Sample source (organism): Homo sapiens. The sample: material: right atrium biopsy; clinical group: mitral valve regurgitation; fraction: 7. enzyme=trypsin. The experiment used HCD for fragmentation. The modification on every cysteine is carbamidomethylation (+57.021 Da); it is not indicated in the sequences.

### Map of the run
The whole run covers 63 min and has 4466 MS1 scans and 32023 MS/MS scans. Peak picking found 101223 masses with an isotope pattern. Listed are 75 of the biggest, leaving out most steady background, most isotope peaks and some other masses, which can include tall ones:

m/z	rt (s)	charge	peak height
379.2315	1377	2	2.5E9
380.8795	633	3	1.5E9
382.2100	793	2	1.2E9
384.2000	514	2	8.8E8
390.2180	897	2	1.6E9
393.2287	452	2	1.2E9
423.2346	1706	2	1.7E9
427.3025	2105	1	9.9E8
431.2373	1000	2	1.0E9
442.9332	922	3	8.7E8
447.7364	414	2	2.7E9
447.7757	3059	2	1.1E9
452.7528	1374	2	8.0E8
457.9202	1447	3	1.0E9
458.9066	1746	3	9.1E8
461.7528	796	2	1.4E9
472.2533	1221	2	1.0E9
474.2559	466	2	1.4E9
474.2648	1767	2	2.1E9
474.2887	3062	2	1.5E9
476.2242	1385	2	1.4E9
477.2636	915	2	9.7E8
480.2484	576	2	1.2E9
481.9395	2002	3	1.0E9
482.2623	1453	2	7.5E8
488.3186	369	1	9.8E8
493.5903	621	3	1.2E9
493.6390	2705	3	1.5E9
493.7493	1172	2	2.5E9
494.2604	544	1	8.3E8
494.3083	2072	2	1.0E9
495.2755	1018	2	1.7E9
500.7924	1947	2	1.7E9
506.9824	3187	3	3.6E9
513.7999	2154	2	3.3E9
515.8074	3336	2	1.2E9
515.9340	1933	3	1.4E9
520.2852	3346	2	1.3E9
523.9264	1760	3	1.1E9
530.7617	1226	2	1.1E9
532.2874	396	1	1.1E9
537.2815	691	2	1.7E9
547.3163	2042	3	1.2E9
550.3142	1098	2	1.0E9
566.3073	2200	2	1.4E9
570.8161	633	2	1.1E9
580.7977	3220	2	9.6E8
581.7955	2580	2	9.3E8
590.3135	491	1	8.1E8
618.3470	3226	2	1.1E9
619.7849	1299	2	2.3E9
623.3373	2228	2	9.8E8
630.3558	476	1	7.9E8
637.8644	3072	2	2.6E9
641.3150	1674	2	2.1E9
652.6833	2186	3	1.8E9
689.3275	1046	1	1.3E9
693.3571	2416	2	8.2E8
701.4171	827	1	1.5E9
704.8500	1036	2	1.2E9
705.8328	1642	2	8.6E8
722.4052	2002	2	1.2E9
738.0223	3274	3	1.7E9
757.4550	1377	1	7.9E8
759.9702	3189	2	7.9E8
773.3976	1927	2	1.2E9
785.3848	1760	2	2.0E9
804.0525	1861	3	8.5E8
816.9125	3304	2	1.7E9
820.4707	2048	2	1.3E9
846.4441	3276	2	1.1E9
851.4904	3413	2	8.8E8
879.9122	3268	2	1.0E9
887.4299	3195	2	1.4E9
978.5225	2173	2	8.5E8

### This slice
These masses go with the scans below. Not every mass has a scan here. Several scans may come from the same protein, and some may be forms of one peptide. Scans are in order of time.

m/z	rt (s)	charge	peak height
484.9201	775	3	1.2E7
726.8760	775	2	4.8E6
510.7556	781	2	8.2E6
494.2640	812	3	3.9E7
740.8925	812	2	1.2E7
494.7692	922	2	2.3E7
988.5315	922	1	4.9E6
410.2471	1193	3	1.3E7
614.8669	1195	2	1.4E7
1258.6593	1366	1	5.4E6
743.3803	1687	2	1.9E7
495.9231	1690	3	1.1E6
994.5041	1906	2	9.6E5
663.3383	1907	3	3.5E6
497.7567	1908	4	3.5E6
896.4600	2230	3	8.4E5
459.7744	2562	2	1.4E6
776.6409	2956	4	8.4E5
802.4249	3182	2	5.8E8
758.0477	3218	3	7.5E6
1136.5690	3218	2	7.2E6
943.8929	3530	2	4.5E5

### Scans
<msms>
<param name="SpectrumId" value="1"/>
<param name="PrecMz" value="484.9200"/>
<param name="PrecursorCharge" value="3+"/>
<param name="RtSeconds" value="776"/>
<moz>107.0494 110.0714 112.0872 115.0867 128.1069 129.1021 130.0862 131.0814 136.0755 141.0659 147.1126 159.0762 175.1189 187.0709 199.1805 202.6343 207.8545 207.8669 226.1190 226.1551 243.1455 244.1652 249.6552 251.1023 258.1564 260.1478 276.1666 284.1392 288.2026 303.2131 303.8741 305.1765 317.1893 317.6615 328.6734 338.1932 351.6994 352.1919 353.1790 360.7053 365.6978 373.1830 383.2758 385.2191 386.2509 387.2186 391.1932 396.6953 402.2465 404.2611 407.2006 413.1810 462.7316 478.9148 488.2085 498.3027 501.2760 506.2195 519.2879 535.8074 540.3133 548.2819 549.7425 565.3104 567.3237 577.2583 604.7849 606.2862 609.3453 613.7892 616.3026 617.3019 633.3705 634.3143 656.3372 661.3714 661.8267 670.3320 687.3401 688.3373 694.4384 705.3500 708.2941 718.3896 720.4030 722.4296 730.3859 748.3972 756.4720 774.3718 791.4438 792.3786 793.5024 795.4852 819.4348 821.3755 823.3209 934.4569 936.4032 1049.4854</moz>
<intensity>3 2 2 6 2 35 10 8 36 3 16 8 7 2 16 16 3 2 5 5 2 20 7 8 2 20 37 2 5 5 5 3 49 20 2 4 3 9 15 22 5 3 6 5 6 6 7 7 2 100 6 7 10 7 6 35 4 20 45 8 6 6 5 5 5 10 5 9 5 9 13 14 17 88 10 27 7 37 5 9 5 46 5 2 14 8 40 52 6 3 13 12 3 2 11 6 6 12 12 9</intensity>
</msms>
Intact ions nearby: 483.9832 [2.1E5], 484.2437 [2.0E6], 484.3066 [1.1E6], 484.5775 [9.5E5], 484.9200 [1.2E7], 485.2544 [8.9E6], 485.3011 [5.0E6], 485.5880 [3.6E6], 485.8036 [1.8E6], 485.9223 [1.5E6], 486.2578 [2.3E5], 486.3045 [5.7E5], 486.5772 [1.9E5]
Leading candidate: LLRDYSADDTRK
Chance of being right: 99%
Assigned peaks:
m/z 147.1126: y1
m/z 303.2131: y2
m/z 404.2611: y3
m/z 202.6343: y3^2+
m/z 519.2879: y4
m/z 260.1478: y4^2+
m/z 634.3143: y5
m/z 317.6615: y5^2+
m/z 705.3500: y6
m/z 353.1790: y6^2+
m/z 792.3786: y7
m/z 396.6953: y7^2+
m/z 613.7892: y10^2+
m/z 670.3320: y11^2+
m/z 383.2758: b3
m/z 498.3027: b4
m/z 249.6552: b4^2+
m/z 661.3714: b5
m/z 748.3972: b6
m/z 819.4348: b7
m/z 934.4569: b8
m/z 1049.4854: b9
m/z 129.1021: y1-H2O
m/z 130.0862: y1-NH3
m/z 386.2509: y3-H2O
m/z 501.2760: y4-H2O
m/z 616.3026: y5-H2O
m/z 687.3401: y6-H2O
m/z 774.3718: y7-H2O
m/z 604.7849: y10-H2O^2+
m/z 730.3859: b6-H2O
m/z 365.6978: b6-H2O^2+
m/z 199.1805: a2
m/z 633.3705: a5
m/z 720.4030: a6
m/z 791.4438: a7
m/z 478.9148: prec-H2O^3+
m/z 131.0814: int. SA-CO
m/z 141.0659: int. SA-H2O
m/z 159.0762: int. SA
m/z 187.0709: int. AD
m/z 251.1023: int. YS
m/z 258.1564: int. TR
m/z 373.1830: int. DTR
m/z 385.2191: int. LRD
m/z 488.2085: int. DDTR
m/z 548.2819: int. LRDY
m/z 112.0872: immonium R-NH3
m/z 136.0755: immonium Y

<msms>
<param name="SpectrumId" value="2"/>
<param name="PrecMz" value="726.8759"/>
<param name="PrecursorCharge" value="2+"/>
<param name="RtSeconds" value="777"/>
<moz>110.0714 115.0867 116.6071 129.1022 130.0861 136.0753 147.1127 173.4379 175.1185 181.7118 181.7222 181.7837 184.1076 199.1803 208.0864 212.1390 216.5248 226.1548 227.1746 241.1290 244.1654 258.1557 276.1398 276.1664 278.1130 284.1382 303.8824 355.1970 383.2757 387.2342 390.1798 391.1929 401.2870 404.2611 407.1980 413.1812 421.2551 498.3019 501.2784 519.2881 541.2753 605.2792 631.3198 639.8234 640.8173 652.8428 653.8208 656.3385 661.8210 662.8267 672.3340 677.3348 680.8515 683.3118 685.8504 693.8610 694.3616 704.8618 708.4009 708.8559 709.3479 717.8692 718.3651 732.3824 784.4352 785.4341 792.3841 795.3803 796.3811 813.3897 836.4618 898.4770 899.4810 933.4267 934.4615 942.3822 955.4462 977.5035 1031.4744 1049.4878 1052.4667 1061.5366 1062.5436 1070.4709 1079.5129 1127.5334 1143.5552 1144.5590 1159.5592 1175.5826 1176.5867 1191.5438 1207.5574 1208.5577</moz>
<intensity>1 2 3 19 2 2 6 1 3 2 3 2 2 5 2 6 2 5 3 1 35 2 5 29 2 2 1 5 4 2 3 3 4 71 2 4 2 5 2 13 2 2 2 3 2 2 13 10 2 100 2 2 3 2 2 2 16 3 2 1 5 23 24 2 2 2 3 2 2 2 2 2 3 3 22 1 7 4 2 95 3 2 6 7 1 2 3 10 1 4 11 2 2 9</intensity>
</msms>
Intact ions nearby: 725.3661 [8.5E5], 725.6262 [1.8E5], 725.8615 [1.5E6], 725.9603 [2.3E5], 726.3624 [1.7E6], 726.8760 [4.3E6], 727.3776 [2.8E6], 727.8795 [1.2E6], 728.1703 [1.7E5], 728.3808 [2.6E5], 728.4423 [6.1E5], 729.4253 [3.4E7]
The same neutral mass as scan 1, in a different charge state and at about the same time. Shared peaks include that scan's b3, b4, b8, b9, y1, y3, y4 and y7.
Leading candidate: LLRDYSADDTRK
Chance of being right: 99%
Assigned peaks:
m/z 147.1127: y1
m/z 404.2611: y3
m/z 519.2881: y4
m/z 792.3841: y7
m/z 955.4462: y8
m/z 1070.4709: y9
m/z 227.1746: b2
m/z 383.2757: b3
m/z 498.3019: b4
m/z 934.4615: b8
m/z 1049.4878: b9
m/z 653.8208: b11^2+
m/z 129.1022: y1-H2O
m/z 130.0861: y1-NH3
m/z 387.2342: y3-NH3
m/z 501.2784: y4-H2O
m/z 1052.4667: y9-H2O
m/z 1208.5577: y10-H2O
m/z 605.2792: y10-NH3^2+
m/z 661.8210: y11-NH3^2+
m/z 1031.4744: b9-H2O
m/z 199.1803: a2
m/z 717.8692: prec-H2O^2+
m/z 718.3651: prec-NH3^2+
m/z 258.1557: int. TR
m/z 136.0753: immonium Y

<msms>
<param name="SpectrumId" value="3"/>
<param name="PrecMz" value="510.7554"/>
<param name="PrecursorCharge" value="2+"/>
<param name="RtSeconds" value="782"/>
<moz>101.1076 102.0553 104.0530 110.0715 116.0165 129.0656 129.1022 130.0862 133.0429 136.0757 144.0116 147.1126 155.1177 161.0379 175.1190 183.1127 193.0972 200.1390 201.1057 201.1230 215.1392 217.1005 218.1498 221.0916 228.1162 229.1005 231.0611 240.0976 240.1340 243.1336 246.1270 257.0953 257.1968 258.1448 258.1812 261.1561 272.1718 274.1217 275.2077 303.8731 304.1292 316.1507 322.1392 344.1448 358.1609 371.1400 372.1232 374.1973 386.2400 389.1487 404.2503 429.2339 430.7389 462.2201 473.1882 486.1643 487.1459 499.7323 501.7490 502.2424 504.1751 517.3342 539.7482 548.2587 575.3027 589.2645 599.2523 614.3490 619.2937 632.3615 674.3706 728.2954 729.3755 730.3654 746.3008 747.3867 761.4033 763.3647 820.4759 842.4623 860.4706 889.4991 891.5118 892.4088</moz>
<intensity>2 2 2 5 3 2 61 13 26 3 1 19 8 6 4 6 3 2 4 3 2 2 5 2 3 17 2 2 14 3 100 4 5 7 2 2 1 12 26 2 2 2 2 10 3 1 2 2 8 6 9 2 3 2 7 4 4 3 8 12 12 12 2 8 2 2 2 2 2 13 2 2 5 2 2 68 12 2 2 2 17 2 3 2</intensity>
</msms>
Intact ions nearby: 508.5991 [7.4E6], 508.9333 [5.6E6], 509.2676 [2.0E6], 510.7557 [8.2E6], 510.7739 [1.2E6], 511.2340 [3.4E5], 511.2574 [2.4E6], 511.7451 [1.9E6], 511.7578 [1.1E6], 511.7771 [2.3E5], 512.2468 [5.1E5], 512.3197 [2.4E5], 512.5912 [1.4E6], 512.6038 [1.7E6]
Leading candidate: CLDDIEKK
Chance of being right: 99%
Assigned peaks:
m/z 147.1126: y1
m/z 275.2077: y2
m/z 404.2503: y3
m/z 517.3342: y4
m/z 632.3615: y5
m/z 747.3867: y6
m/z 374.1973: y6^2+
m/z 860.4706: y7
m/z 430.7389: y7^2+
m/z 274.1217: b2
m/z 389.1487: b3
m/z 504.1751: b4
m/z 746.3008: b6
m/z 129.1022: y1-H2O
m/z 130.0862: y1-NH3
m/z 257.1968: y2-H2O
m/z 258.1812: y2-NH3
m/z 386.2400: y3-H2O
m/z 614.3490: y5-H2O
m/z 729.3755: y6-H2O
m/z 730.3654: y6-NH3
m/z 842.4623: y7-H2O
m/z 371.1400: b3-H2O
m/z 486.1643: b4-H2O
m/z 599.2523: b5-H2O
m/z 728.2954: b6-H2O
m/z 133.0429: a1
m/z 246.1270: a2
m/z 501.7490: prec-H2O^2+
m/z 502.2424: prec-NH3^2+
m/z 215.1392: int. IE-CO
m/z 231.0611: int. DD
m/z 240.1340: int. EK-H2O
m/z 243.1336: int. IE
m/z 258.1448: int. EK
m/z 344.1448: int. LDD
m/z 358.1609: int. DIE
m/z 473.1882: int. DDIE
m/z 101.1076: immonium K
m/z 102.0553: immonium E

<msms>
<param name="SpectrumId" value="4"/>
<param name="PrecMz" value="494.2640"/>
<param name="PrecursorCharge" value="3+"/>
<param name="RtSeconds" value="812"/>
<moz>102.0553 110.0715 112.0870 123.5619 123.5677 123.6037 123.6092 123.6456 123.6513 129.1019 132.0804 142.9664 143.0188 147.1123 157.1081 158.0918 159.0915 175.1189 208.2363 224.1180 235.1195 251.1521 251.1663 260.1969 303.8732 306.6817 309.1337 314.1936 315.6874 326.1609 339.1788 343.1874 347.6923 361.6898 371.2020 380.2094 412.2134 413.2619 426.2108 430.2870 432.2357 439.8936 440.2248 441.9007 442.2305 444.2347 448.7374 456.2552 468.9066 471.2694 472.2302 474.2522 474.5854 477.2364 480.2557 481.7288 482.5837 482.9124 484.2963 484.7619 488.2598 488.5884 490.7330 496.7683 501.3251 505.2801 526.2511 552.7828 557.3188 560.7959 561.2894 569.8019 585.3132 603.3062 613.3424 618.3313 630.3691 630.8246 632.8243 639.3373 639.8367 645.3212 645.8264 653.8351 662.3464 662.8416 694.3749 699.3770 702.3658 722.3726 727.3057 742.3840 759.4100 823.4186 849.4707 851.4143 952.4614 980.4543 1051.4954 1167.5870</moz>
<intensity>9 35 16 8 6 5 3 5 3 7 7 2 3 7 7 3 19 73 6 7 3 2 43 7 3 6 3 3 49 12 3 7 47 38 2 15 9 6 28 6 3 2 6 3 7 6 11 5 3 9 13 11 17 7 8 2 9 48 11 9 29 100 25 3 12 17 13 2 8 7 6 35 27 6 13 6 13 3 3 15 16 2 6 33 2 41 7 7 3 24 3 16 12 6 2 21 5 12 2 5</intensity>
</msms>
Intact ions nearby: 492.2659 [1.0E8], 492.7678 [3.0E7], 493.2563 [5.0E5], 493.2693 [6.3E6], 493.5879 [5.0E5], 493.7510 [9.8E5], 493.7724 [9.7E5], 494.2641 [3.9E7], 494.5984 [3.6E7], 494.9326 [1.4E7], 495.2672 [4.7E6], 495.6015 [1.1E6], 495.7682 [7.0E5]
Leading candidate: WRELHEEAVRR
Chance of being right: 90%
Competing matches: RWELHEEAVRR (prob. 10%)
Assigned peaks for the first candidate:
m/z 175.1189: y1
m/z 430.2870: y3
m/z 501.3251: y4
m/z 251.1663: y4^2+
m/z 630.3691: y5
m/z 315.6874: y5^2+
m/z 759.4100: y6
m/z 380.2094: y6^2+
m/z 448.7374: y7^2+
m/z 505.2801: y8^2+
m/z 569.8019: y9^2+
m/z 432.2357: y10^3+
m/z 343.1874: b2
m/z 472.2302: b3
m/z 585.3132: b4
m/z 722.3726: b5
m/z 361.6898: b5^2+
m/z 851.4143: b6
m/z 426.2108: b6^2+
m/z 980.4543: b7
m/z 490.7330: b7^2+
m/z 1051.4954: b8
m/z 526.2511: b8^2+
m/z 653.8351: b10^2+
m/z 157.1081: y1-H2O
m/z 158.0918: y1-NH3
m/z 314.1936: y2-NH3
m/z 413.2619: y3-NH3
m/z 484.2963: y4-NH3
m/z 613.3424: y5-NH3
m/z 306.6817: y5-H2O^2+
m/z 742.3840: y6-NH3
m/z 371.2020: y6-H2O^2+
m/z 440.2248: y7-NH3^2+
m/z 496.7683: y8-NH3^2+
m/z 560.7959: y9-H2O^2+
m/z 561.2894: y9-NH3^2+
m/z 639.3373: y10-NH3^2+
m/z 326.1609: b2-NH3
m/z 481.7288: b7-H2O^2+
m/z 645.3212: b10-NH3^2+
m/z 444.2347: a3
m/z 557.3188: a4
m/z 694.3749: a5
m/z 823.4186: a6
m/z 952.4614: a7
m/z 488.2598: prec-H2O^3+
m/z 488.5884: prec-NH3^3+
m/z 251.1521: int. LH
m/z 456.2552: int. EAVR
m/z 102.0553: immonium E
m/z 110.0715: immonium H
m/z 112.0870: immonium R-NH3
m/z 159.0915: immonium W
m/z 639.8367: y10-NH3^2+ isotope

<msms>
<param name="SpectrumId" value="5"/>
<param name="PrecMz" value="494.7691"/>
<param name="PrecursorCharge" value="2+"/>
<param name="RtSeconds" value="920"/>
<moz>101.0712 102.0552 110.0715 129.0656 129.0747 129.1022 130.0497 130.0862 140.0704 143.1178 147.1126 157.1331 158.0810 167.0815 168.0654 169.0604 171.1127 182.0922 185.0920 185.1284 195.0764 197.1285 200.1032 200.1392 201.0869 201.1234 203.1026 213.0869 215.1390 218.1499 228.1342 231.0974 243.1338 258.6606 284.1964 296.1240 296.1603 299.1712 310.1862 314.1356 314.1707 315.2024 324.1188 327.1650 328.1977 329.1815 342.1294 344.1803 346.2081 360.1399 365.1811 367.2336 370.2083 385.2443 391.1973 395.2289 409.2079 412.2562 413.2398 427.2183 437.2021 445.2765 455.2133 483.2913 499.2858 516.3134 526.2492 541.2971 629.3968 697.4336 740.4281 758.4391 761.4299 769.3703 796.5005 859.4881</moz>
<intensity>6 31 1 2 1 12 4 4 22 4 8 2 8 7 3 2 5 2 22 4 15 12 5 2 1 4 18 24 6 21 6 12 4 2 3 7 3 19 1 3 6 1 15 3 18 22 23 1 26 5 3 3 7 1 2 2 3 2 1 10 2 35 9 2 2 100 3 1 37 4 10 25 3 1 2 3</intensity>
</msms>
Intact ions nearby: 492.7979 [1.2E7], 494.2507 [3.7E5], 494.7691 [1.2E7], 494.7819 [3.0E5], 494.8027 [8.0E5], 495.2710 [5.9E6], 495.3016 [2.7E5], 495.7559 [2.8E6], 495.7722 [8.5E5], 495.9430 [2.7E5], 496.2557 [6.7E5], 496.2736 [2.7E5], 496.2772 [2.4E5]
Leading candidate: ETEIAVQAK
Chance of being right: 99%
Assigned peaks:
m/z 147.1126: y1
m/z 218.1499: y2
m/z 346.2081: y3
m/z 445.2765: y4
m/z 516.3134: y5
m/z 258.6606: y5^2+
m/z 629.3968: y6
m/z 315.2024: y6^2+
m/z 758.4391: y7
m/z 859.4881: y8
m/z 231.0974: b2
m/z 360.1399: b3
m/z 129.1022: y1-H2O
m/z 130.0862: y1-NH3
m/z 200.1392: y2-H2O
m/z 201.1234: y2-NH3
m/z 328.1977: y3-H2O
m/z 329.1815: y3-NH3
m/z 499.2858: y5-NH3
m/z 740.4281: y7-H2O
m/z 213.0869: b2-H2O
m/z 342.1294: b3-H2O
m/z 455.2133: b4-H2O
m/z 526.2492: b5-H2O
m/z 102.0552: a1
m/z 203.1026: a2
m/z 143.1178: int. AV-CO
m/z 157.1331: int. IA-CO
m/z 171.1127: int. AV
m/z 185.1284: int. IA
m/z 200.1032: int. QA
m/z 215.1390: int. EI-CO
m/z 228.1342: int. VQ
m/z 243.1338: int. EI
m/z 284.1964: int. IAV
m/z 296.1603: int. EIA-H2O
m/z 299.1712: int. AVQ
m/z 314.1707: int. EIA
m/z 344.1803: int. TEI
m/z 370.2083: int. AVQA
m/z 412.2562: int. IAVQ
m/z 413.2398: int. EIAV
m/z 101.0712: immonium Q

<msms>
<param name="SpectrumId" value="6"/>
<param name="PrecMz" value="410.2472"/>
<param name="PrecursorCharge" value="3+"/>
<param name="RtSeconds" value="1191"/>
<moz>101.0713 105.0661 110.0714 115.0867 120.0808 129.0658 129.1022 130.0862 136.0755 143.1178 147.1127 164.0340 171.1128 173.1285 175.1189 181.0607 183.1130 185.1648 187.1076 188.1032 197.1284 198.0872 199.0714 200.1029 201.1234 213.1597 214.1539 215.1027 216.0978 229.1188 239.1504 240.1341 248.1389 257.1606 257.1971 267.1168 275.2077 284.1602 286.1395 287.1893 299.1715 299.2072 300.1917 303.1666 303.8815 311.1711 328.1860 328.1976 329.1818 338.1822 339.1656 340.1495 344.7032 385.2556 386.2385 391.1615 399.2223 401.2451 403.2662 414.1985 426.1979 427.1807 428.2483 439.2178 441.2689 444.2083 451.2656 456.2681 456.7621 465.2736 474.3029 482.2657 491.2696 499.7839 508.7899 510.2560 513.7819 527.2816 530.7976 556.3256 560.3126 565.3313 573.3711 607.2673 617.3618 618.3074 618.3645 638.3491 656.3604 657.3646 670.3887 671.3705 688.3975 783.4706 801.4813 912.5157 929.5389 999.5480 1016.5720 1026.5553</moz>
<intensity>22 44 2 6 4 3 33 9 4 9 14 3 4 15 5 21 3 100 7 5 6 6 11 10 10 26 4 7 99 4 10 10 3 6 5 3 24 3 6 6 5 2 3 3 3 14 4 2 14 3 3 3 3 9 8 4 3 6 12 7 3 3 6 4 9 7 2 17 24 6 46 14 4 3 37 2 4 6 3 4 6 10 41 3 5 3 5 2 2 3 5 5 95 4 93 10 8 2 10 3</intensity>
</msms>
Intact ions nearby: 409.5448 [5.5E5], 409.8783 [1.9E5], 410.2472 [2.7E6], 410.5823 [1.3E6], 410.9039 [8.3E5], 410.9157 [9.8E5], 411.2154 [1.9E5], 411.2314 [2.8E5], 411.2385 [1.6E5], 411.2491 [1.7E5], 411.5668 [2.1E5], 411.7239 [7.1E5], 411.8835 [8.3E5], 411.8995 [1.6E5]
Leading candidate: VLSQIDVAQKK
Chance of being right: 99%
Assigned peaks:
m/z 147.1127: y1
m/z 275.2077: y2
m/z 403.2662: y3
m/z 474.3029: y4
m/z 573.3711: y5
m/z 287.1893: y5^2+
m/z 688.3975: y6
m/z 344.7032: y6^2+
m/z 801.4813: y7
m/z 401.2451: y7^2+
m/z 929.5389: y8
m/z 465.2736: y8^2+
m/z 1016.5720: y9
m/z 508.7899: y9^2+
m/z 565.3313: y10^2+
m/z 213.1597: b2
m/z 300.1917: b3
m/z 428.2483: b4
m/z 656.3604: b6
m/z 129.1022: y1-H2O
m/z 130.0862: y1-NH3
m/z 257.1971: y2-H2O
m/z 385.2556: y3-H2O
m/z 386.2385: y3-NH3
m/z 670.3887: y6-H2O
m/z 671.3705: y6-NH3
m/z 783.4706: y7-H2O
m/z 912.5157: y8-NH3
m/z 456.2681: y8-H2O^2+
m/z 456.7621: y8-NH3^2+
m/z 999.5480: y9-NH3
m/z 499.7839: y9-H2O^2+
m/z 556.3256: y10-H2O^2+
m/z 638.3491: b6-H2O
m/z 185.1648: a2
m/z 143.1178: int. VA-CO
m/z 171.1128: int. VA
m/z 173.1285: int. LS-CO
m/z 183.1130: int. LS-H2O
m/z 187.1076: int. DV-CO
m/z 188.1032: int. SQ-CO
m/z 198.0872: int. SQ-H2O
m/z 200.1029: int. AQ
m/z 201.1234: int. LS
m/z 215.1027: int. DV
m/z 216.0978: int. SQ
m/z 229.1188: int. ID
m/z 257.1606: int. QK
m/z 286.1395: int. DVA
m/z 299.1715: int. VAQ
m/z 311.1711: int. LSQ-H2O
m/z 328.1860: int. IDV
m/z 328.1976: int. AQK
m/z 329.1818: int. LSQ
m/z 399.2223: int. IDVA
m/z 414.1985: int. DVAQ
m/z 444.2083: int. SQID
m/z 101.0713: immonium Q

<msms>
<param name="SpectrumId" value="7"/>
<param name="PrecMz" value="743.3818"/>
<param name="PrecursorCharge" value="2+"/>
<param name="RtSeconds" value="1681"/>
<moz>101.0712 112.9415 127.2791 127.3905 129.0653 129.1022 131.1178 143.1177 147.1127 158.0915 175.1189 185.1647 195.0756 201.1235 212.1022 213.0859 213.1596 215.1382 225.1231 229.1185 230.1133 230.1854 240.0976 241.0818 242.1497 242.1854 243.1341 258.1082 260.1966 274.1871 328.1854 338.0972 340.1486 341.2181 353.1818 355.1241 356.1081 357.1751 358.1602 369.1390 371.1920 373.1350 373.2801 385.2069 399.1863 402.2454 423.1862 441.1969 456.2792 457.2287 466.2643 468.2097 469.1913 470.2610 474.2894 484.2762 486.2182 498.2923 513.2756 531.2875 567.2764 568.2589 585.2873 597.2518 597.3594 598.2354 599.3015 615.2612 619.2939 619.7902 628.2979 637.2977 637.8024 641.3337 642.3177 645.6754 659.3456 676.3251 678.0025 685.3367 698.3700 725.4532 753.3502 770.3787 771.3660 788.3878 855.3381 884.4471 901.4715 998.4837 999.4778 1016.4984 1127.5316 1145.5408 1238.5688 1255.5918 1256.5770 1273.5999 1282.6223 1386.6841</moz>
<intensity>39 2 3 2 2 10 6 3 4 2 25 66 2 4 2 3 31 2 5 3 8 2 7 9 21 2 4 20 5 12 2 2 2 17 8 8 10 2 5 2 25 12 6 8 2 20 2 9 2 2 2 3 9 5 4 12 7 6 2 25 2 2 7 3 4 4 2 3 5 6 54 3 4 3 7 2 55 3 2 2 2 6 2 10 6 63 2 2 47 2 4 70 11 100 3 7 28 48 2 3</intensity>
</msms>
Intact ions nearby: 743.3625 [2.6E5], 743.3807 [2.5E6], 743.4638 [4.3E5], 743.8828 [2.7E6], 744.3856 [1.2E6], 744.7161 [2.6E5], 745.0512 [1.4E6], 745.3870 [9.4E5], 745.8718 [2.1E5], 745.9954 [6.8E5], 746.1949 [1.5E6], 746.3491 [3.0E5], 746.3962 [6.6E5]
Leading candidate: VLQEDLEQEQVR
Chance of being right: 99%
Assigned peaks:
m/z 175.1189: y1
m/z 274.1871: y2
m/z 402.2454: y3
m/z 531.2875: y4
m/z 659.3456: y5
m/z 788.3878: y6
m/z 901.4715: y7
m/z 1016.4984: y8
m/z 1145.5408: y9
m/z 1273.5999: y10
m/z 637.2977: y10^2+
m/z 1386.6841: y11
m/z 213.1596: b2
m/z 341.2181: b3
m/z 470.2610: b4
m/z 585.2873: b5
m/z 698.3700: b6
m/z 158.0915: y1-NH3
m/z 513.2756: y4-H2O
m/z 641.3337: y5-H2O
m/z 642.3177: y5-NH3
m/z 770.3787: y6-H2O
m/z 771.3660: y6-NH3
m/z 884.4471: y7-NH3
m/z 998.4837: y8-H2O
m/z 999.4778: y8-NH3
m/z 1127.5316: y9-H2O
m/z 1255.5918: y10-H2O
m/z 1256.5770: y10-NH3
m/z 628.2979: y10-H2O^2+
m/z 685.3367: y11-NH3^2+
m/z 567.2764: b5-H2O
m/z 568.2589: b5-NH3
m/z 185.1647: a2
m/z 201.1235: int. DL-CO
m/z 215.1382: int. LE-CO
m/z 225.1231: int. LE-H2O
m/z 229.1185: int. DL
m/z 230.1133: int. QE-CO
m/z 240.0976: int. QE-H2O
m/z 242.1497: int. LQ
m/z 243.1341: int. LE
m/z 258.1082: int. QE
m/z 340.1486: int. EDL-H2O
m/z 353.1818: int. LQE-H2O
m/z 355.1241: int. QED-H2O
m/z 357.1751: int. EQV
m/z 358.1602: int. EDL
m/z 371.1920: int. LQE
m/z 373.1350: int. QED
m/z 486.2182: int. LQED
m/z 101.0712: immonium Q
m/z 637.8024: y10^2+ isotope

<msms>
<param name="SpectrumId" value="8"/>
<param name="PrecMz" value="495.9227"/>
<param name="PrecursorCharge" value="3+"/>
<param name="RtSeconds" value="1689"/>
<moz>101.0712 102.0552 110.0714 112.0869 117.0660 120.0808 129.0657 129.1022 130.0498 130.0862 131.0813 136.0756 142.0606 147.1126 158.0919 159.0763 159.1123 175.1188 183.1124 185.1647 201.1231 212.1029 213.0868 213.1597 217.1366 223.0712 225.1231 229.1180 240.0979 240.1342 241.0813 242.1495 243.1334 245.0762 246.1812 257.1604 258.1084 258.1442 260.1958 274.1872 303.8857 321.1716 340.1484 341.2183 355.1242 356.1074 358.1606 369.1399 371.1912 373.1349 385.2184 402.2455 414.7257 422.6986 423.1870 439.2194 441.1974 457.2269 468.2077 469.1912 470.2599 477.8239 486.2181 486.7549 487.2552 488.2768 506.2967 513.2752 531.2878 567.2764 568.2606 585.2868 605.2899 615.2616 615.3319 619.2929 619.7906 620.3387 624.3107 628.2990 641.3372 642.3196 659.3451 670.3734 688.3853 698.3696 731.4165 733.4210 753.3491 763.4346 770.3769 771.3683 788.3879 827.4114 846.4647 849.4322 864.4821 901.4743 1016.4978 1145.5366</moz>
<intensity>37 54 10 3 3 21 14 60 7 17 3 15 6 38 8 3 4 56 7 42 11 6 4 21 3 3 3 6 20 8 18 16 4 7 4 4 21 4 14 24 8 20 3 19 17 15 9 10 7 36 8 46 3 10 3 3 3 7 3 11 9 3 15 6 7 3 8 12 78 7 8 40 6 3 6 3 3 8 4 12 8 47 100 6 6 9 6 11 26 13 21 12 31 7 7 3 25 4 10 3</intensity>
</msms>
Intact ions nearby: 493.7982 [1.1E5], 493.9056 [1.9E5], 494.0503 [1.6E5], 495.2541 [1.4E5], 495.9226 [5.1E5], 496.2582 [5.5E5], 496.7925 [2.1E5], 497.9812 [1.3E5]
Same neutral mass as scan 7, in a different charge state and at about the same time. Shared peaks include scan 7's y2, y3, y4, y5, y6, y7, y8 and y9.
Leading candidate: VLQEDLEQEQVR
Chance of being right: 99%
Assigned peaks:
m/z 175.1188: y1
m/z 274.1872: y2
m/z 402.2455: y3
m/z 531.2878: y4
m/z 659.3451: y5
m/z 788.3879: y6
m/z 901.4743: y7
m/z 1016.4978: y8
m/z 1145.5366: y9
m/z 213.1597: b2
m/z 341.2183: b3
m/z 470.2599: b4
m/z 585.2868: b5
m/z 698.3696: b6
m/z 827.4114: b7
m/z 158.0919: y1-NH3
m/z 257.1604: y2-NH3
m/z 385.2184: y3-NH3
m/z 513.2752: y4-H2O
m/z 641.3372: y5-H2O
m/z 642.3196: y5-NH3
m/z 321.1716: y5-H2O^2+
m/z 770.3769: y6-H2O
m/z 771.3683: y6-NH3
m/z 628.2990: y10-H2O^2+
m/z 567.2764: b5-H2O
m/z 568.2606: b5-NH3
m/z 185.1647: a2
m/z 670.3734: a6
m/z 201.1231: int. DL-CO
m/z 225.1231: int. LE-H2O
m/z 229.1180: int. DL
m/z 240.0979: int. QE-H2O
m/z 242.1495: int. LQ
m/z 243.1334: int. LE
m/z 245.0762: int. ED
m/z 258.1084: int. QE
m/z 340.1484: int. EDL-H2O
m/z 355.1242: int. QED-H2O
m/z 358.1606: int. EDL
m/z 371.1912: int. LQE
m/z 373.1349: int. QED
m/z 486.2181: int. LQED
m/z 101.0712: immonium Q
m/z 102.0552: immonium E
m/z 112.0869: immonium R-NH3

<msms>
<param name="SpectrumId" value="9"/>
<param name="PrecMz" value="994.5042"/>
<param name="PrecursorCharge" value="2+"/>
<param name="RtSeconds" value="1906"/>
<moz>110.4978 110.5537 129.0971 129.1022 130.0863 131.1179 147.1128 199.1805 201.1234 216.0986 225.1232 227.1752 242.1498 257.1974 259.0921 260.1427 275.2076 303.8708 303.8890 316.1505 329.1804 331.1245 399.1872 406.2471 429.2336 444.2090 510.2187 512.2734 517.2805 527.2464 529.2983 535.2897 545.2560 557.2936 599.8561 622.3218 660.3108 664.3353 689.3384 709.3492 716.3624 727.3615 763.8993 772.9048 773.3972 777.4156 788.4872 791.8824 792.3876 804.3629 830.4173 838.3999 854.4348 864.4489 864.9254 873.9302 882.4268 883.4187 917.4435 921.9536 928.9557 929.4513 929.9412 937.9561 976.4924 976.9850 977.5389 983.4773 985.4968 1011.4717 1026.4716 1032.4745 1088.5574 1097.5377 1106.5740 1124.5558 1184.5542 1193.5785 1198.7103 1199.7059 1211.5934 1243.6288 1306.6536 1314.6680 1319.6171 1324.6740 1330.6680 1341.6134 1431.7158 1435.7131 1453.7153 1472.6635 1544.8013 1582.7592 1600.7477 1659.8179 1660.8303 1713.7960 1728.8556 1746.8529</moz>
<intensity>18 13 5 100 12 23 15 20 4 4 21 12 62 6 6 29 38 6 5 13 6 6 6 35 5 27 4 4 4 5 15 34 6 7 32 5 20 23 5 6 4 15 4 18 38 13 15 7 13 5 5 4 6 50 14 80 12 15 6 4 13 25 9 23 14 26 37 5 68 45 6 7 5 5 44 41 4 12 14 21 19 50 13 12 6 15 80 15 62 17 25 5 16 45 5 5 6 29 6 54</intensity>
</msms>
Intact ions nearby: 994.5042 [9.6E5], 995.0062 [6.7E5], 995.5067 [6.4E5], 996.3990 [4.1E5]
Leading candidate: IQSDLTSHEISLEEMKK
Chance of being right: 99%
Assigned peaks:
m/z 147.1128: y1
m/z 275.2076: y2
m/z 406.2471: y3
m/z 535.2897: y4
m/z 664.3353: y5
m/z 777.4156: y6
m/z 864.4489: y7
m/z 977.5389: y8
m/z 1106.5740: y9
m/z 1243.6288: y10
m/z 622.3218: y10^2+
m/z 1330.6680: y11
m/z 1431.7158: y12
m/z 716.3624: y12^2+
m/z 1544.8013: y13
m/z 772.9048: y13^2+
m/z 1659.8179: y14
m/z 830.4173: y14^2+
m/z 1746.8529: y15
m/z 873.9302: y15^2+
m/z 937.9561: y16^2+
m/z 242.1498: b2
m/z 329.1804: b3
m/z 444.2090: b4
m/z 557.2936: b5
m/z 882.4268: b8
m/z 1011.4717: b9
m/z 1124.5558: b10
m/z 1211.5934: b11
m/z 1324.6740: b12
m/z 1453.7153: b13
m/z 727.3615: b13^2+
m/z 1582.7592: b14
m/z 791.8824: b14^2+
m/z 1713.7960: b15
m/z 129.1022: y1-H2O
m/z 130.0863: y1-NH3
m/z 257.1974: y2-H2O
m/z 517.2805: y4-H2O
m/z 1088.5574: y9-H2O
m/z 763.8993: y13-H2O^2+
m/z 1728.8556: y15-H2O
m/z 864.9254: y15-H2O^2+
m/z 928.9557: y16-H2O^2+
m/z 929.4513: y16-NH3^2+
m/z 225.1232: b2-NH3
m/z 1193.5785: b11-H2O
m/z 1306.6536: b12-H2O
m/z 1435.7131: b13-H2O
m/z 529.2983: a5
m/z 854.4348: a8
m/z 983.4773: a9
m/z 985.4968: prec-H2O^2+
m/z 201.1234: int. IS
m/z 216.0986: int. QS
m/z 259.0921: int. EE
m/z 260.1427: int. MK
m/z 316.1505: int. SDL
m/z 331.1245: int. QSD
m/z 792.3876: b14^2+ isotope
m/z 1660.8303: y14 isotope

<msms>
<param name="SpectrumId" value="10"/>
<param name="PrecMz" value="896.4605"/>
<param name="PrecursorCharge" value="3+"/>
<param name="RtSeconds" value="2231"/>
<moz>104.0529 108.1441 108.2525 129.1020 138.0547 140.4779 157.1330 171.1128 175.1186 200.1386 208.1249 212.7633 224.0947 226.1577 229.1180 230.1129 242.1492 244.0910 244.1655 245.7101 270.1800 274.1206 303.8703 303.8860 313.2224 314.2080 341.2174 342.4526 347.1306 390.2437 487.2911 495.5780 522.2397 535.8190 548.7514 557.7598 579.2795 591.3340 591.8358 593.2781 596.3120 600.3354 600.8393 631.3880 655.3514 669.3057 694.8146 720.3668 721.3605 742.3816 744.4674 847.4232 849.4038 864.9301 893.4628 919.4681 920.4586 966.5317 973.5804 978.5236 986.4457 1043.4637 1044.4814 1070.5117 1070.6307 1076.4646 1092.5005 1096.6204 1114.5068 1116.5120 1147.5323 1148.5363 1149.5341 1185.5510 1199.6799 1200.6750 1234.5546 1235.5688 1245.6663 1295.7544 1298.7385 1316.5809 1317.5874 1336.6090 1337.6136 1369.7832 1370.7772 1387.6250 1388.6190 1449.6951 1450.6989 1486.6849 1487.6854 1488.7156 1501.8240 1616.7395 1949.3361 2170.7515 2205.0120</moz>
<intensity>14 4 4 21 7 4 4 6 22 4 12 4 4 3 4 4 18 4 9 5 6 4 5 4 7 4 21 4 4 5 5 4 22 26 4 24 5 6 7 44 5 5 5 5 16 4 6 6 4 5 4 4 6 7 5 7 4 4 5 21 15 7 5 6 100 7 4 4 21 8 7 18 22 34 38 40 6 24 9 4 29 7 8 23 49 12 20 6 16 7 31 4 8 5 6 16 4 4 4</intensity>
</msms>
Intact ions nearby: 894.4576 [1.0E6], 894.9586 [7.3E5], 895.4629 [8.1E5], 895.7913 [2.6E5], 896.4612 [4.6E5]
Leading candidate: RQAEGLSEDGAAMAVEPTQIQLSKR with an M+2 precursor
Chance of being right: 99%
Assigned peaks:
m/z 175.1186: y1
m/z 390.2437: y3
m/z 631.3880: y5
m/z 744.4674: y6
m/z 973.5804: y8
m/z 487.2911: y8^2+
m/z 1070.6307: y9
m/z 535.8190: y9^2+
m/z 1199.6799: y10
m/z 600.3354: y10^2+
m/z 1298.7385: y11
m/z 1369.7832: y12
m/z 655.3514: b6
m/z 742.3816: b7
m/z 986.4457: b9
m/z 1043.4637: b10
m/z 522.2397: b10^2+
m/z 1114.5068: b11
m/z 557.7598: b11^2+
m/z 1185.5510: b12
m/z 593.2781: b12^2+
m/z 1316.5809: b13
m/z 1387.6250: b14
m/z 1486.6849: b15
m/z 591.3340: y10-H2O^2+
m/z 591.8358: y10-NH3^2+
m/z 548.7514: b11-H2O^2+
m/z 171.1128: int. GL
m/z 229.1180: int. VE
m/z 230.1129: int. TQ
m/z 242.1492: int. QI
m/z 244.0910: int. DGA
m/z 274.1206: int. AAM
m/z 104.0529: immonium M
m/z 600.8393: y10^2+ isotope
m/z 1200.6750: y10 isotope
m/z 1317.5874: b13 isotope
m/z 1370.7772: y12 isotope
m/z 1388.6190: b14 isotope
m/z 1487.6854: b15 isotope

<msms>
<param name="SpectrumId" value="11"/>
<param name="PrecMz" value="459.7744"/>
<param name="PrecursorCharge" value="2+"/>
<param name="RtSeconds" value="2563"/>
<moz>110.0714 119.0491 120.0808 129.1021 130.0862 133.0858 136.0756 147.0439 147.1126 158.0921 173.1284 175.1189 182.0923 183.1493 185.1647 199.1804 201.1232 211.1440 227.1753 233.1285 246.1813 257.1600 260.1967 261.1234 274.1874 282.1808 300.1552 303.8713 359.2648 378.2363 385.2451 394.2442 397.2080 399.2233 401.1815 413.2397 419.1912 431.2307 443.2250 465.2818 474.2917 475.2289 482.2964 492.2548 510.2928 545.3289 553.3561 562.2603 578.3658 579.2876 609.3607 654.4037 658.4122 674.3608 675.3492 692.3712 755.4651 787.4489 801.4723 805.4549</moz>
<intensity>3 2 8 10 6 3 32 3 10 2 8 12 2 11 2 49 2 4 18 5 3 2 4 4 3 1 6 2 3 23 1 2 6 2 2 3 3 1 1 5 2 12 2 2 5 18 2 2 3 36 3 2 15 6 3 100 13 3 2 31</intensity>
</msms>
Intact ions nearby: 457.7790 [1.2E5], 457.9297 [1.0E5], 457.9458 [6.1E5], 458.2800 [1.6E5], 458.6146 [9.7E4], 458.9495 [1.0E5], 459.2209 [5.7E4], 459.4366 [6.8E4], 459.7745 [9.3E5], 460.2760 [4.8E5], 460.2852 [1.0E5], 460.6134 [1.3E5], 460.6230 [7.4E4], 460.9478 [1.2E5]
Leading candidate: ILLSW(diox)VR
Chance of being right: 90%
Assigned peaks:
m/z 175.1189: y1
m/z 274.1874: y2
m/z 492.2548: y3
m/z 579.2876: y4
m/z 692.3712: y5
m/z 805.4549: y6
m/z 227.1753: b2
m/z 158.0921: y1-NH3
m/z 257.1600: y2-NH3
m/z 475.2289: y3-NH3
m/z 562.2603: y4-NH3
m/z 674.3608: y5-H2O
m/z 675.3492: y5-NH3
m/z 787.4489: y6-H2O
m/z 199.1804: a2
m/z 173.1284: int. LS-CO
m/z 201.1232: int. LS
m/z 401.1815: int. LSW(diox)-H2O
m/z 419.1912: int. LSW(diox)

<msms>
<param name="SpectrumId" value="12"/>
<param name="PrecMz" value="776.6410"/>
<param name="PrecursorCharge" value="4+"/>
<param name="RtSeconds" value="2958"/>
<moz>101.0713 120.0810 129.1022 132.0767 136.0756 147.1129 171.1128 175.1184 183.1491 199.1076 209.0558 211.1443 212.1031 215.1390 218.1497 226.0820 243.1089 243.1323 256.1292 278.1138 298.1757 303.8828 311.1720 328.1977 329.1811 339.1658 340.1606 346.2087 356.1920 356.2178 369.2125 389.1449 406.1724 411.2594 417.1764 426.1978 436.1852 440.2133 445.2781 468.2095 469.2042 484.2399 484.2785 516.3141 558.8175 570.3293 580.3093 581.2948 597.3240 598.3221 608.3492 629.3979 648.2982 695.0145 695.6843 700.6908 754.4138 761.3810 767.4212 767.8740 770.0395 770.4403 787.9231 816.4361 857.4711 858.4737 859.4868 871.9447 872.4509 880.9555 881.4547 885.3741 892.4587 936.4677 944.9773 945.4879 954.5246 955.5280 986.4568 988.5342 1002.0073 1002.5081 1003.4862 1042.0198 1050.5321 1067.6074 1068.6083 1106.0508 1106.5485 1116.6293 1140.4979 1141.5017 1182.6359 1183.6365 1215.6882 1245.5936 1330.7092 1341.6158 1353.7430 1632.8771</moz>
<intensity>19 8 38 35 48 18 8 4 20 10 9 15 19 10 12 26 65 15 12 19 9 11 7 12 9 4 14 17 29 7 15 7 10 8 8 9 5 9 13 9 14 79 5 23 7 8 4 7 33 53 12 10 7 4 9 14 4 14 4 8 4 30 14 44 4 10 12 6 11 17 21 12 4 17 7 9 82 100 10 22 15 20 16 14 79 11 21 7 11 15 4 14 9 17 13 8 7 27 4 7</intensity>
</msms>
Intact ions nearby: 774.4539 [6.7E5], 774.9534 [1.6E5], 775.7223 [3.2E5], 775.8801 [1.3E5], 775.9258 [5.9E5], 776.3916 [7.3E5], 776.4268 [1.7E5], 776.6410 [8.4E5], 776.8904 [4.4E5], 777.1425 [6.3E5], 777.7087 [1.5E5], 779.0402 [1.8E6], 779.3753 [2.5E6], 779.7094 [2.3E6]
Leading candidate: NQLEIYNQPNQEGPFDVKETEIAVQAK with an M+1 precursor
Chance of being right: 99%
Assigned peaks:
m/z 147.1129: y1
m/z 218.1497: y2
m/z 346.2087: y3
m/z 445.2781: y4
m/z 516.3141: y5
m/z 629.3979: y6
m/z 859.4868: y8
m/z 988.5342: y9
m/z 1116.6293: y10
m/z 558.8175: y10^2+
m/z 1215.6882: y11
m/z 608.3492: y11^2+
m/z 1330.7092: y12
m/z 787.9231: y14^2+
m/z 816.4361: y15^2+
m/z 880.9555: y16^2+
m/z 944.9773: y17^2+
m/z 1002.0073: y18^2+
m/z 1050.5321: y19^2+
m/z 700.6908: y19^3+
m/z 243.1089: b2
m/z 356.1920: b3
m/z 598.3221: b5
m/z 761.3810: b6
m/z 1003.4862: b8
m/z 129.1022: y1-H2O
m/z 329.1811: y3-NH3
m/z 871.9447: y16-H2O^2+
m/z 872.4509: y16-NH3^2+
m/z 936.4677: y17-NH3^2+
m/z 1042.0198: y19-NH3^2+
m/z 1106.0508: y20-NH3^2+
m/z 226.0820: b2-NH3
m/z 339.1658: b3-NH3
m/z 468.2095: b4-NH3
m/z 580.3093: b5-H2O
m/z 581.2948: b5-NH3
m/z 986.4568: b8-NH3
m/z 328.1977: a3
m/z 171.1128: int. AV
m/z 212.1031: int. PN
m/z 215.1390: int. LE-CO
m/z 243.1323: int. LE
m/z 278.1138: int. YN
m/z 340.1606: int. NQP
m/z 356.2178: int. LEI
m/z 406.1724: int. YNQ
m/z 417.1764: int. GPFD
m/z 469.2042: int. PNQE
m/z 484.2785: int. QLEI
m/z 101.0713: immonium Q
m/z 120.0810: immonium F
m/z 136.0756: immonium Y
m/z 881.4547: y16^2+ isotope
m/z 1002.5081: y18^2+ isotope
m/z 1106.5485: y20-NH3^2+ isotope

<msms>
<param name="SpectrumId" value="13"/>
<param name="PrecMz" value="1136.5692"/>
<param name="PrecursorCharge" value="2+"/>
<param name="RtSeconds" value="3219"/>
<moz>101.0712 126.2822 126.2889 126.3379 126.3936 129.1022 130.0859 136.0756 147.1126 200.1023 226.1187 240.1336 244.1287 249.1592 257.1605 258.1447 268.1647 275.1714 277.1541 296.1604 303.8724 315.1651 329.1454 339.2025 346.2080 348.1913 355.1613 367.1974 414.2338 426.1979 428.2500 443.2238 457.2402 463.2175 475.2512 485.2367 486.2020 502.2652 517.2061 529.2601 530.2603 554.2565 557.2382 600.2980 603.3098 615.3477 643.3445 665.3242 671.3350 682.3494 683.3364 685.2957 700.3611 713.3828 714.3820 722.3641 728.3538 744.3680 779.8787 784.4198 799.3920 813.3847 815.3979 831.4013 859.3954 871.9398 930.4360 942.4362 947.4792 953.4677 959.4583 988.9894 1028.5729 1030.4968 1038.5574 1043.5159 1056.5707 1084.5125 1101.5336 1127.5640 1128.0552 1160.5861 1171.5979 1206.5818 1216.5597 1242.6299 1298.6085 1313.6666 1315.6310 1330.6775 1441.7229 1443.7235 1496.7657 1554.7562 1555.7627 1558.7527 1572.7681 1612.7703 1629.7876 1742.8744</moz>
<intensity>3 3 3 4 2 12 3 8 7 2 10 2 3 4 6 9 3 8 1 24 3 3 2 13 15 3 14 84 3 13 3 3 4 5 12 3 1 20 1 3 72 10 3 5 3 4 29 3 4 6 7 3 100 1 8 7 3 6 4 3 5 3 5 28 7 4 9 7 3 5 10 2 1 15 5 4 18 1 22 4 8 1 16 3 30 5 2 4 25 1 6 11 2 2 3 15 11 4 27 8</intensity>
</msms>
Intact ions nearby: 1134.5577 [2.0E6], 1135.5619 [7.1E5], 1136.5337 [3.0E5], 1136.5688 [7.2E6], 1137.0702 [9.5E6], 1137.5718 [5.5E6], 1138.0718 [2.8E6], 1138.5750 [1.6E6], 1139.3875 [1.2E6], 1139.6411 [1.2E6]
Leading candidate: (pyro)-QLAAYIADKVDAAQMPQEAQK
Chance of being right: 99%
Assigned peaks:
m/z 147.1126: y1
m/z 275.1714: y2
m/z 346.2080: y3
m/z 475.2512: y4
m/z 603.3098: y5
m/z 700.3611: y6
m/z 831.4013: y7
m/z 959.4583: y8
m/z 1030.4968: y9
m/z 1101.5336: y10
m/z 1216.5597: y11
m/z 1315.6310: y12
m/z 1443.7235: y13
m/z 722.3641: y13^2+
m/z 1558.7527: y14
m/z 779.8787: y14^2+
m/z 1629.7876: y15
m/z 815.3979: y15^2+
m/z 1742.8744: y16
m/z 871.9398: y16^2+
m/z 953.4677: y17^2+
m/z 988.9894: y18^2+
m/z 296.1604: b3
m/z 367.1974: b4
m/z 530.2603: b5
m/z 643.3445: b6
m/z 714.3820: b7
m/z 1056.5707: b10
m/z 1171.5979: b11
m/z 1242.6299: b12
m/z 1313.6666: b13
m/z 1441.7229: b14
m/z 1572.7681: b15
m/z 129.1022: y1-H2O
m/z 130.0859: y1-NH3
m/z 257.1605: y2-H2O
m/z 258.1447: y2-NH3
m/z 457.2402: y4-H2O
m/z 682.3494: y6-H2O
m/z 683.3364: y6-NH3
m/z 813.3847: y7-H2O
m/z 942.4362: y8-NH3
m/z 1084.5125: y10-NH3
m/z 1298.6085: y12-NH3
m/z 1612.7703: y15-NH3
m/z 1038.5574: b10-H2O
m/z 1554.7562: b15-H2O
m/z 268.1647: a3
m/z 339.2025: a4
m/z 502.2652: a5
m/z 615.3477: a6
m/z 1028.5729: a10
m/z 1127.5640: prec-H2O^2+
m/z 1128.0552: prec-NH3^2+
m/z 200.1023: int. AQ
m/z 226.1187: int. PQ
m/z 244.1287: int. DK
m/z 249.1592: int. YI-CO
m/z 277.1541: int. YI
m/z 315.1651: int. ADK
m/z 329.1454: int. QEA
m/z 348.1913: int. AYI
m/z 355.1613: int. PQE
m/z 414.2338: int. ADKV
m/z 426.1979: int. PQEA
m/z 428.2500: int. IADK
m/z 463.2175: int. YIAD
m/z 486.2020: int. MPQE
m/z 554.2565: int. PQEAQ
m/z 101.0712: immonium Q
m/z 136.0756: immonium Y
m/z 1555.7627: b15-H2O isotope

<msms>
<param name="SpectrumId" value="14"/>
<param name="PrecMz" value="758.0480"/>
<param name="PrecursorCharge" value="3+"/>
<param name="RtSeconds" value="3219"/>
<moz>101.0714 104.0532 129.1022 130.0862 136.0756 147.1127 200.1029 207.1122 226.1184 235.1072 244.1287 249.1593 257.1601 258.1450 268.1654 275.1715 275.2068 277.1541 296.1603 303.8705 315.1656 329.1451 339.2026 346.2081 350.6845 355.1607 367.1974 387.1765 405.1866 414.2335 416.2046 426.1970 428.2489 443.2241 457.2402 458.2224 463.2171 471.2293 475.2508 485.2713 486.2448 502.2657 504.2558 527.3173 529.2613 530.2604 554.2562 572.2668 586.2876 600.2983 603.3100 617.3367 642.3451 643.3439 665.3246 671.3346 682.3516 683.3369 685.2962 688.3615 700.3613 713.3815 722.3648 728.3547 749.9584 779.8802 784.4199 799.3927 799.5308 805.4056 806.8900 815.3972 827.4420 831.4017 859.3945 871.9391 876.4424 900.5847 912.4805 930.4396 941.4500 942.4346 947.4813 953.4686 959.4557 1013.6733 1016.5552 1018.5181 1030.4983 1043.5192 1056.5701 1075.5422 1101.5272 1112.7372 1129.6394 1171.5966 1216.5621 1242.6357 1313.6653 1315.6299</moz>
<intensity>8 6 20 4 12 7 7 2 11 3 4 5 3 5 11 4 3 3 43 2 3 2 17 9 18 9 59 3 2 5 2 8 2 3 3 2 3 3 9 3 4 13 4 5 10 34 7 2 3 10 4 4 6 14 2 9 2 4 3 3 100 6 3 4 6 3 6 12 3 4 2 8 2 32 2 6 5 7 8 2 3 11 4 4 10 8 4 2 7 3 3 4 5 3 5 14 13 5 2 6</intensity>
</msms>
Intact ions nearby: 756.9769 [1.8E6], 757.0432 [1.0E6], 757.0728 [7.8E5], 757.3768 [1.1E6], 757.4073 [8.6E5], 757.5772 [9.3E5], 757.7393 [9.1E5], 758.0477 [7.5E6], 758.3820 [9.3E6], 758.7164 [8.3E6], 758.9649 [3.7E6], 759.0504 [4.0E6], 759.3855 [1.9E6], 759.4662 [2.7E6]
Same neutral mass as scan 13, in a different charge state and at about the same time. Shared peaks include scan 13's y10, y11, y12, y13^2+, y14^2+, y15^2+, y16^2+ and y17^2+.
Leading candidate: (pyro)-QLAAYIADKVDAAQMPQEAQK
Chance of being right: 99%
Assigned peaks:
m/z 147.1127: y1
m/z 275.1715: y2
m/z 346.2081: y3
m/z 475.2508: y4
m/z 603.3100: y5
m/z 700.3613: y6
m/z 350.6845: y6^2+
m/z 831.4017: y7
m/z 416.2046: y7^2+
m/z 959.4557: y8
m/z 1030.4983: y9
m/z 1101.5272: y10
m/z 1216.5621: y11
m/z 1315.6299: y12
m/z 722.3648: y13^2+
m/z 779.8802: y14^2+
m/z 815.3972: y15^2+
m/z 871.9391: y16^2+
m/z 953.4686: y17^2+
m/z 296.1603: b3
m/z 367.1974: b4
m/z 530.2604: b5
m/z 643.3439: b6
m/z 1056.5701: b10
m/z 1171.5966: b11
m/z 1242.6357: b12
m/z 1313.6653: b13
m/z 129.1022: y1-H2O
m/z 130.0862: y1-NH3
m/z 257.1601: y2-H2O
m/z 258.1450: y2-NH3
m/z 457.2402: y4-H2O
m/z 458.2224: y4-NH3
m/z 586.2876: y5-NH3
m/z 682.3516: y6-H2O
m/z 683.3369: y6-NH3
m/z 941.4500: y8-H2O
m/z 942.4346: y8-NH3
m/z 471.2293: y8-H2O^2+
m/z 806.8900: y15-NH3^2+
m/z 207.1122: b2-H2O
m/z 268.1654: a3
m/z 339.2026: a4
m/z 502.2657: a5
m/z 200.1029: int. AQ
m/z 226.1184: int. PQ
m/z 235.1072: int. AY
m/z 244.1287: int. DK
m/z 249.1593: int. YI-CO
m/z 277.1541: int. YI
m/z 315.1656: int. ADK
m/z 329.1451: int. QEA
m/z 355.1607: int. PQE
m/z 414.2335: int. ADKV
m/z 426.1970: int. PQEA
m/z 428.2489: int. IADK
m/z 463.2171: int. YIAD
m/z 554.2562: int. PQEAQ
m/z 101.0714: immonium Q
m/z 104.0532: immonium M
m/z 136.0756: immonium Y

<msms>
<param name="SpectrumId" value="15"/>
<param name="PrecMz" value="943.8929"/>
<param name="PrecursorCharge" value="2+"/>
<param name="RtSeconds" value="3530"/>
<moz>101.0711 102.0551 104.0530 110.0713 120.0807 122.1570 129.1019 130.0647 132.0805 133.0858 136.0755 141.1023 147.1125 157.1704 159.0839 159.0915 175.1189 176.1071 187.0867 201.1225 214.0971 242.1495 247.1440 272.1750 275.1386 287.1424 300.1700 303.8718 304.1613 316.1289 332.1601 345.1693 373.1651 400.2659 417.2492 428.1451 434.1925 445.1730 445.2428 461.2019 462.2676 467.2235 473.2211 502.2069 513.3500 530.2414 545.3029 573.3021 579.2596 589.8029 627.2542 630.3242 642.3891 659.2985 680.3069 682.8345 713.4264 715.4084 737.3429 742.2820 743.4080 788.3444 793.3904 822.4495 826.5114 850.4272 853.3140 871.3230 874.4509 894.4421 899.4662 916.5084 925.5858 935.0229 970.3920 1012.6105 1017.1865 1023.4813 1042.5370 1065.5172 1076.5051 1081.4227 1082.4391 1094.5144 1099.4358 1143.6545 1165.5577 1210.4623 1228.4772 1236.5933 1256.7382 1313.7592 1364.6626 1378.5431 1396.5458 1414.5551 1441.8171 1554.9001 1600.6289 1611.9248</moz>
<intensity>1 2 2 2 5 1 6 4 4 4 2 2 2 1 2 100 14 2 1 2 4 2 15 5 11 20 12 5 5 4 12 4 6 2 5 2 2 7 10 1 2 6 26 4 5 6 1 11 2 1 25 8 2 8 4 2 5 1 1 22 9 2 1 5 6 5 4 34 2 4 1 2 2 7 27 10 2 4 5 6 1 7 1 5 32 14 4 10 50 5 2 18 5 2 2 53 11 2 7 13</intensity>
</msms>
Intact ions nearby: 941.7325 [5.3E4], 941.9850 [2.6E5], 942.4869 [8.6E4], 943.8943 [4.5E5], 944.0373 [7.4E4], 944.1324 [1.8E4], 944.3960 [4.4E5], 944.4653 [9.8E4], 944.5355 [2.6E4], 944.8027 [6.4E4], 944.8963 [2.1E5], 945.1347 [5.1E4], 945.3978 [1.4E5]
Leading candidate: (ac)-MLWWEEVEDCYER
Chance of being right: 99%
Assigned peaks:
m/z 175.1189: y1
m/z 304.1613: y2
m/z 467.2235: y3
m/z 627.2542: y4
m/z 742.2820: y5
m/z 871.3230: y6
m/z 970.3920: y7
m/z 1099.4358: y8
m/z 1228.4772: y9
m/z 1414.5551: y10
m/z 1600.6289: y11
m/z 287.1424: b2
m/z 473.2211: b3
m/z 659.2985: b4
m/z 788.3444: b5
m/z 853.3140: y6-H2O
m/z 1081.4227: y8-H2O
m/z 1210.4623: y9-H2O
m/z 1396.5458: y10-H2O
m/z 272.1750: int. LW-CO
m/z 300.1700: int. LW
m/z 316.1289: int. WE
m/z 345.1693: int. WW-CO
m/z 373.1651: int. WW
m/z 445.1730: int. WEE
m/z 502.2069: int. WWE
m/z 102.0551: immonium E
m/z 104.0530: immonium M
m/z 136.0755: immonium Y
m/z 159.0915: immonium W

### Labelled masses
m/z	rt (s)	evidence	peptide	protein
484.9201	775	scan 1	LLRDYSADDTRK	DMD
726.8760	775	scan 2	LLRDYSADDTRK	DMD
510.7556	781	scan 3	CLDDIEKK	DMD
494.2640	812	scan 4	WRELHEEAVRR	DMD
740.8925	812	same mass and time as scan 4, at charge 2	WRELHEEAVRR	DMD
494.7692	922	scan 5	ETEIAVQAK	DMD
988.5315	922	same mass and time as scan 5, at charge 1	ETEIAVQAK	DMD
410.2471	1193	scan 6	VLSQIDVAQKK	DMD
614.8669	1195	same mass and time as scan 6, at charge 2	VLSQIDVAQKK	DMD
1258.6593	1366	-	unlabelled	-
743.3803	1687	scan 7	VLQEDLEQEQVR	DMD
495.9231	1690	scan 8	VLQEDLEQEQVR	DMD
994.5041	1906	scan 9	IQSDLTSHEISLEEMKK	DMD
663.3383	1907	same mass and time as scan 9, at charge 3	IQSDLTSHEISLEEMKK	DMD
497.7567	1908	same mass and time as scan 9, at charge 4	IQSDLTSHEISLEEMKK	DMD
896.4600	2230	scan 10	RQAEGLSEDGAAMAVEPTQIQLSKR with an M+2 precursor	DMD
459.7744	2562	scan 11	ILLSW(diox)VR	DMD (or a close relative)
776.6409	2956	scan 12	NQLEIYNQPNQEGPFDVKETEIAVQAK with an M+1 precursor	DMD
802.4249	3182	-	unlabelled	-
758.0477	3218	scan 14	(pyro)-QLAAYIADKVDAAQMPQEAQK	DMD
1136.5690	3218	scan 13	(pyro)-QLAAYIADKVDAAQMPQEAQK	DMD
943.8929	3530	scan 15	(ac)-MLWWEEVEDCYER	DMD

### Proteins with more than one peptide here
- Scans 1, 2, 3, 4, 5, 6, 7, 8, 9, 10, 11, 12, 13, 14 and 15: 12 peptides of Dystrophin (DMD, P11532). These scans cover residues 1-13, 139-145, 495-506, 1351-1361, 1392-1429, 1440-1450, 1892-1899, 1931-1955, 2349-2375 and 2647-2658 of its 3685 residues. 1 of the peptides could also come from a close relative.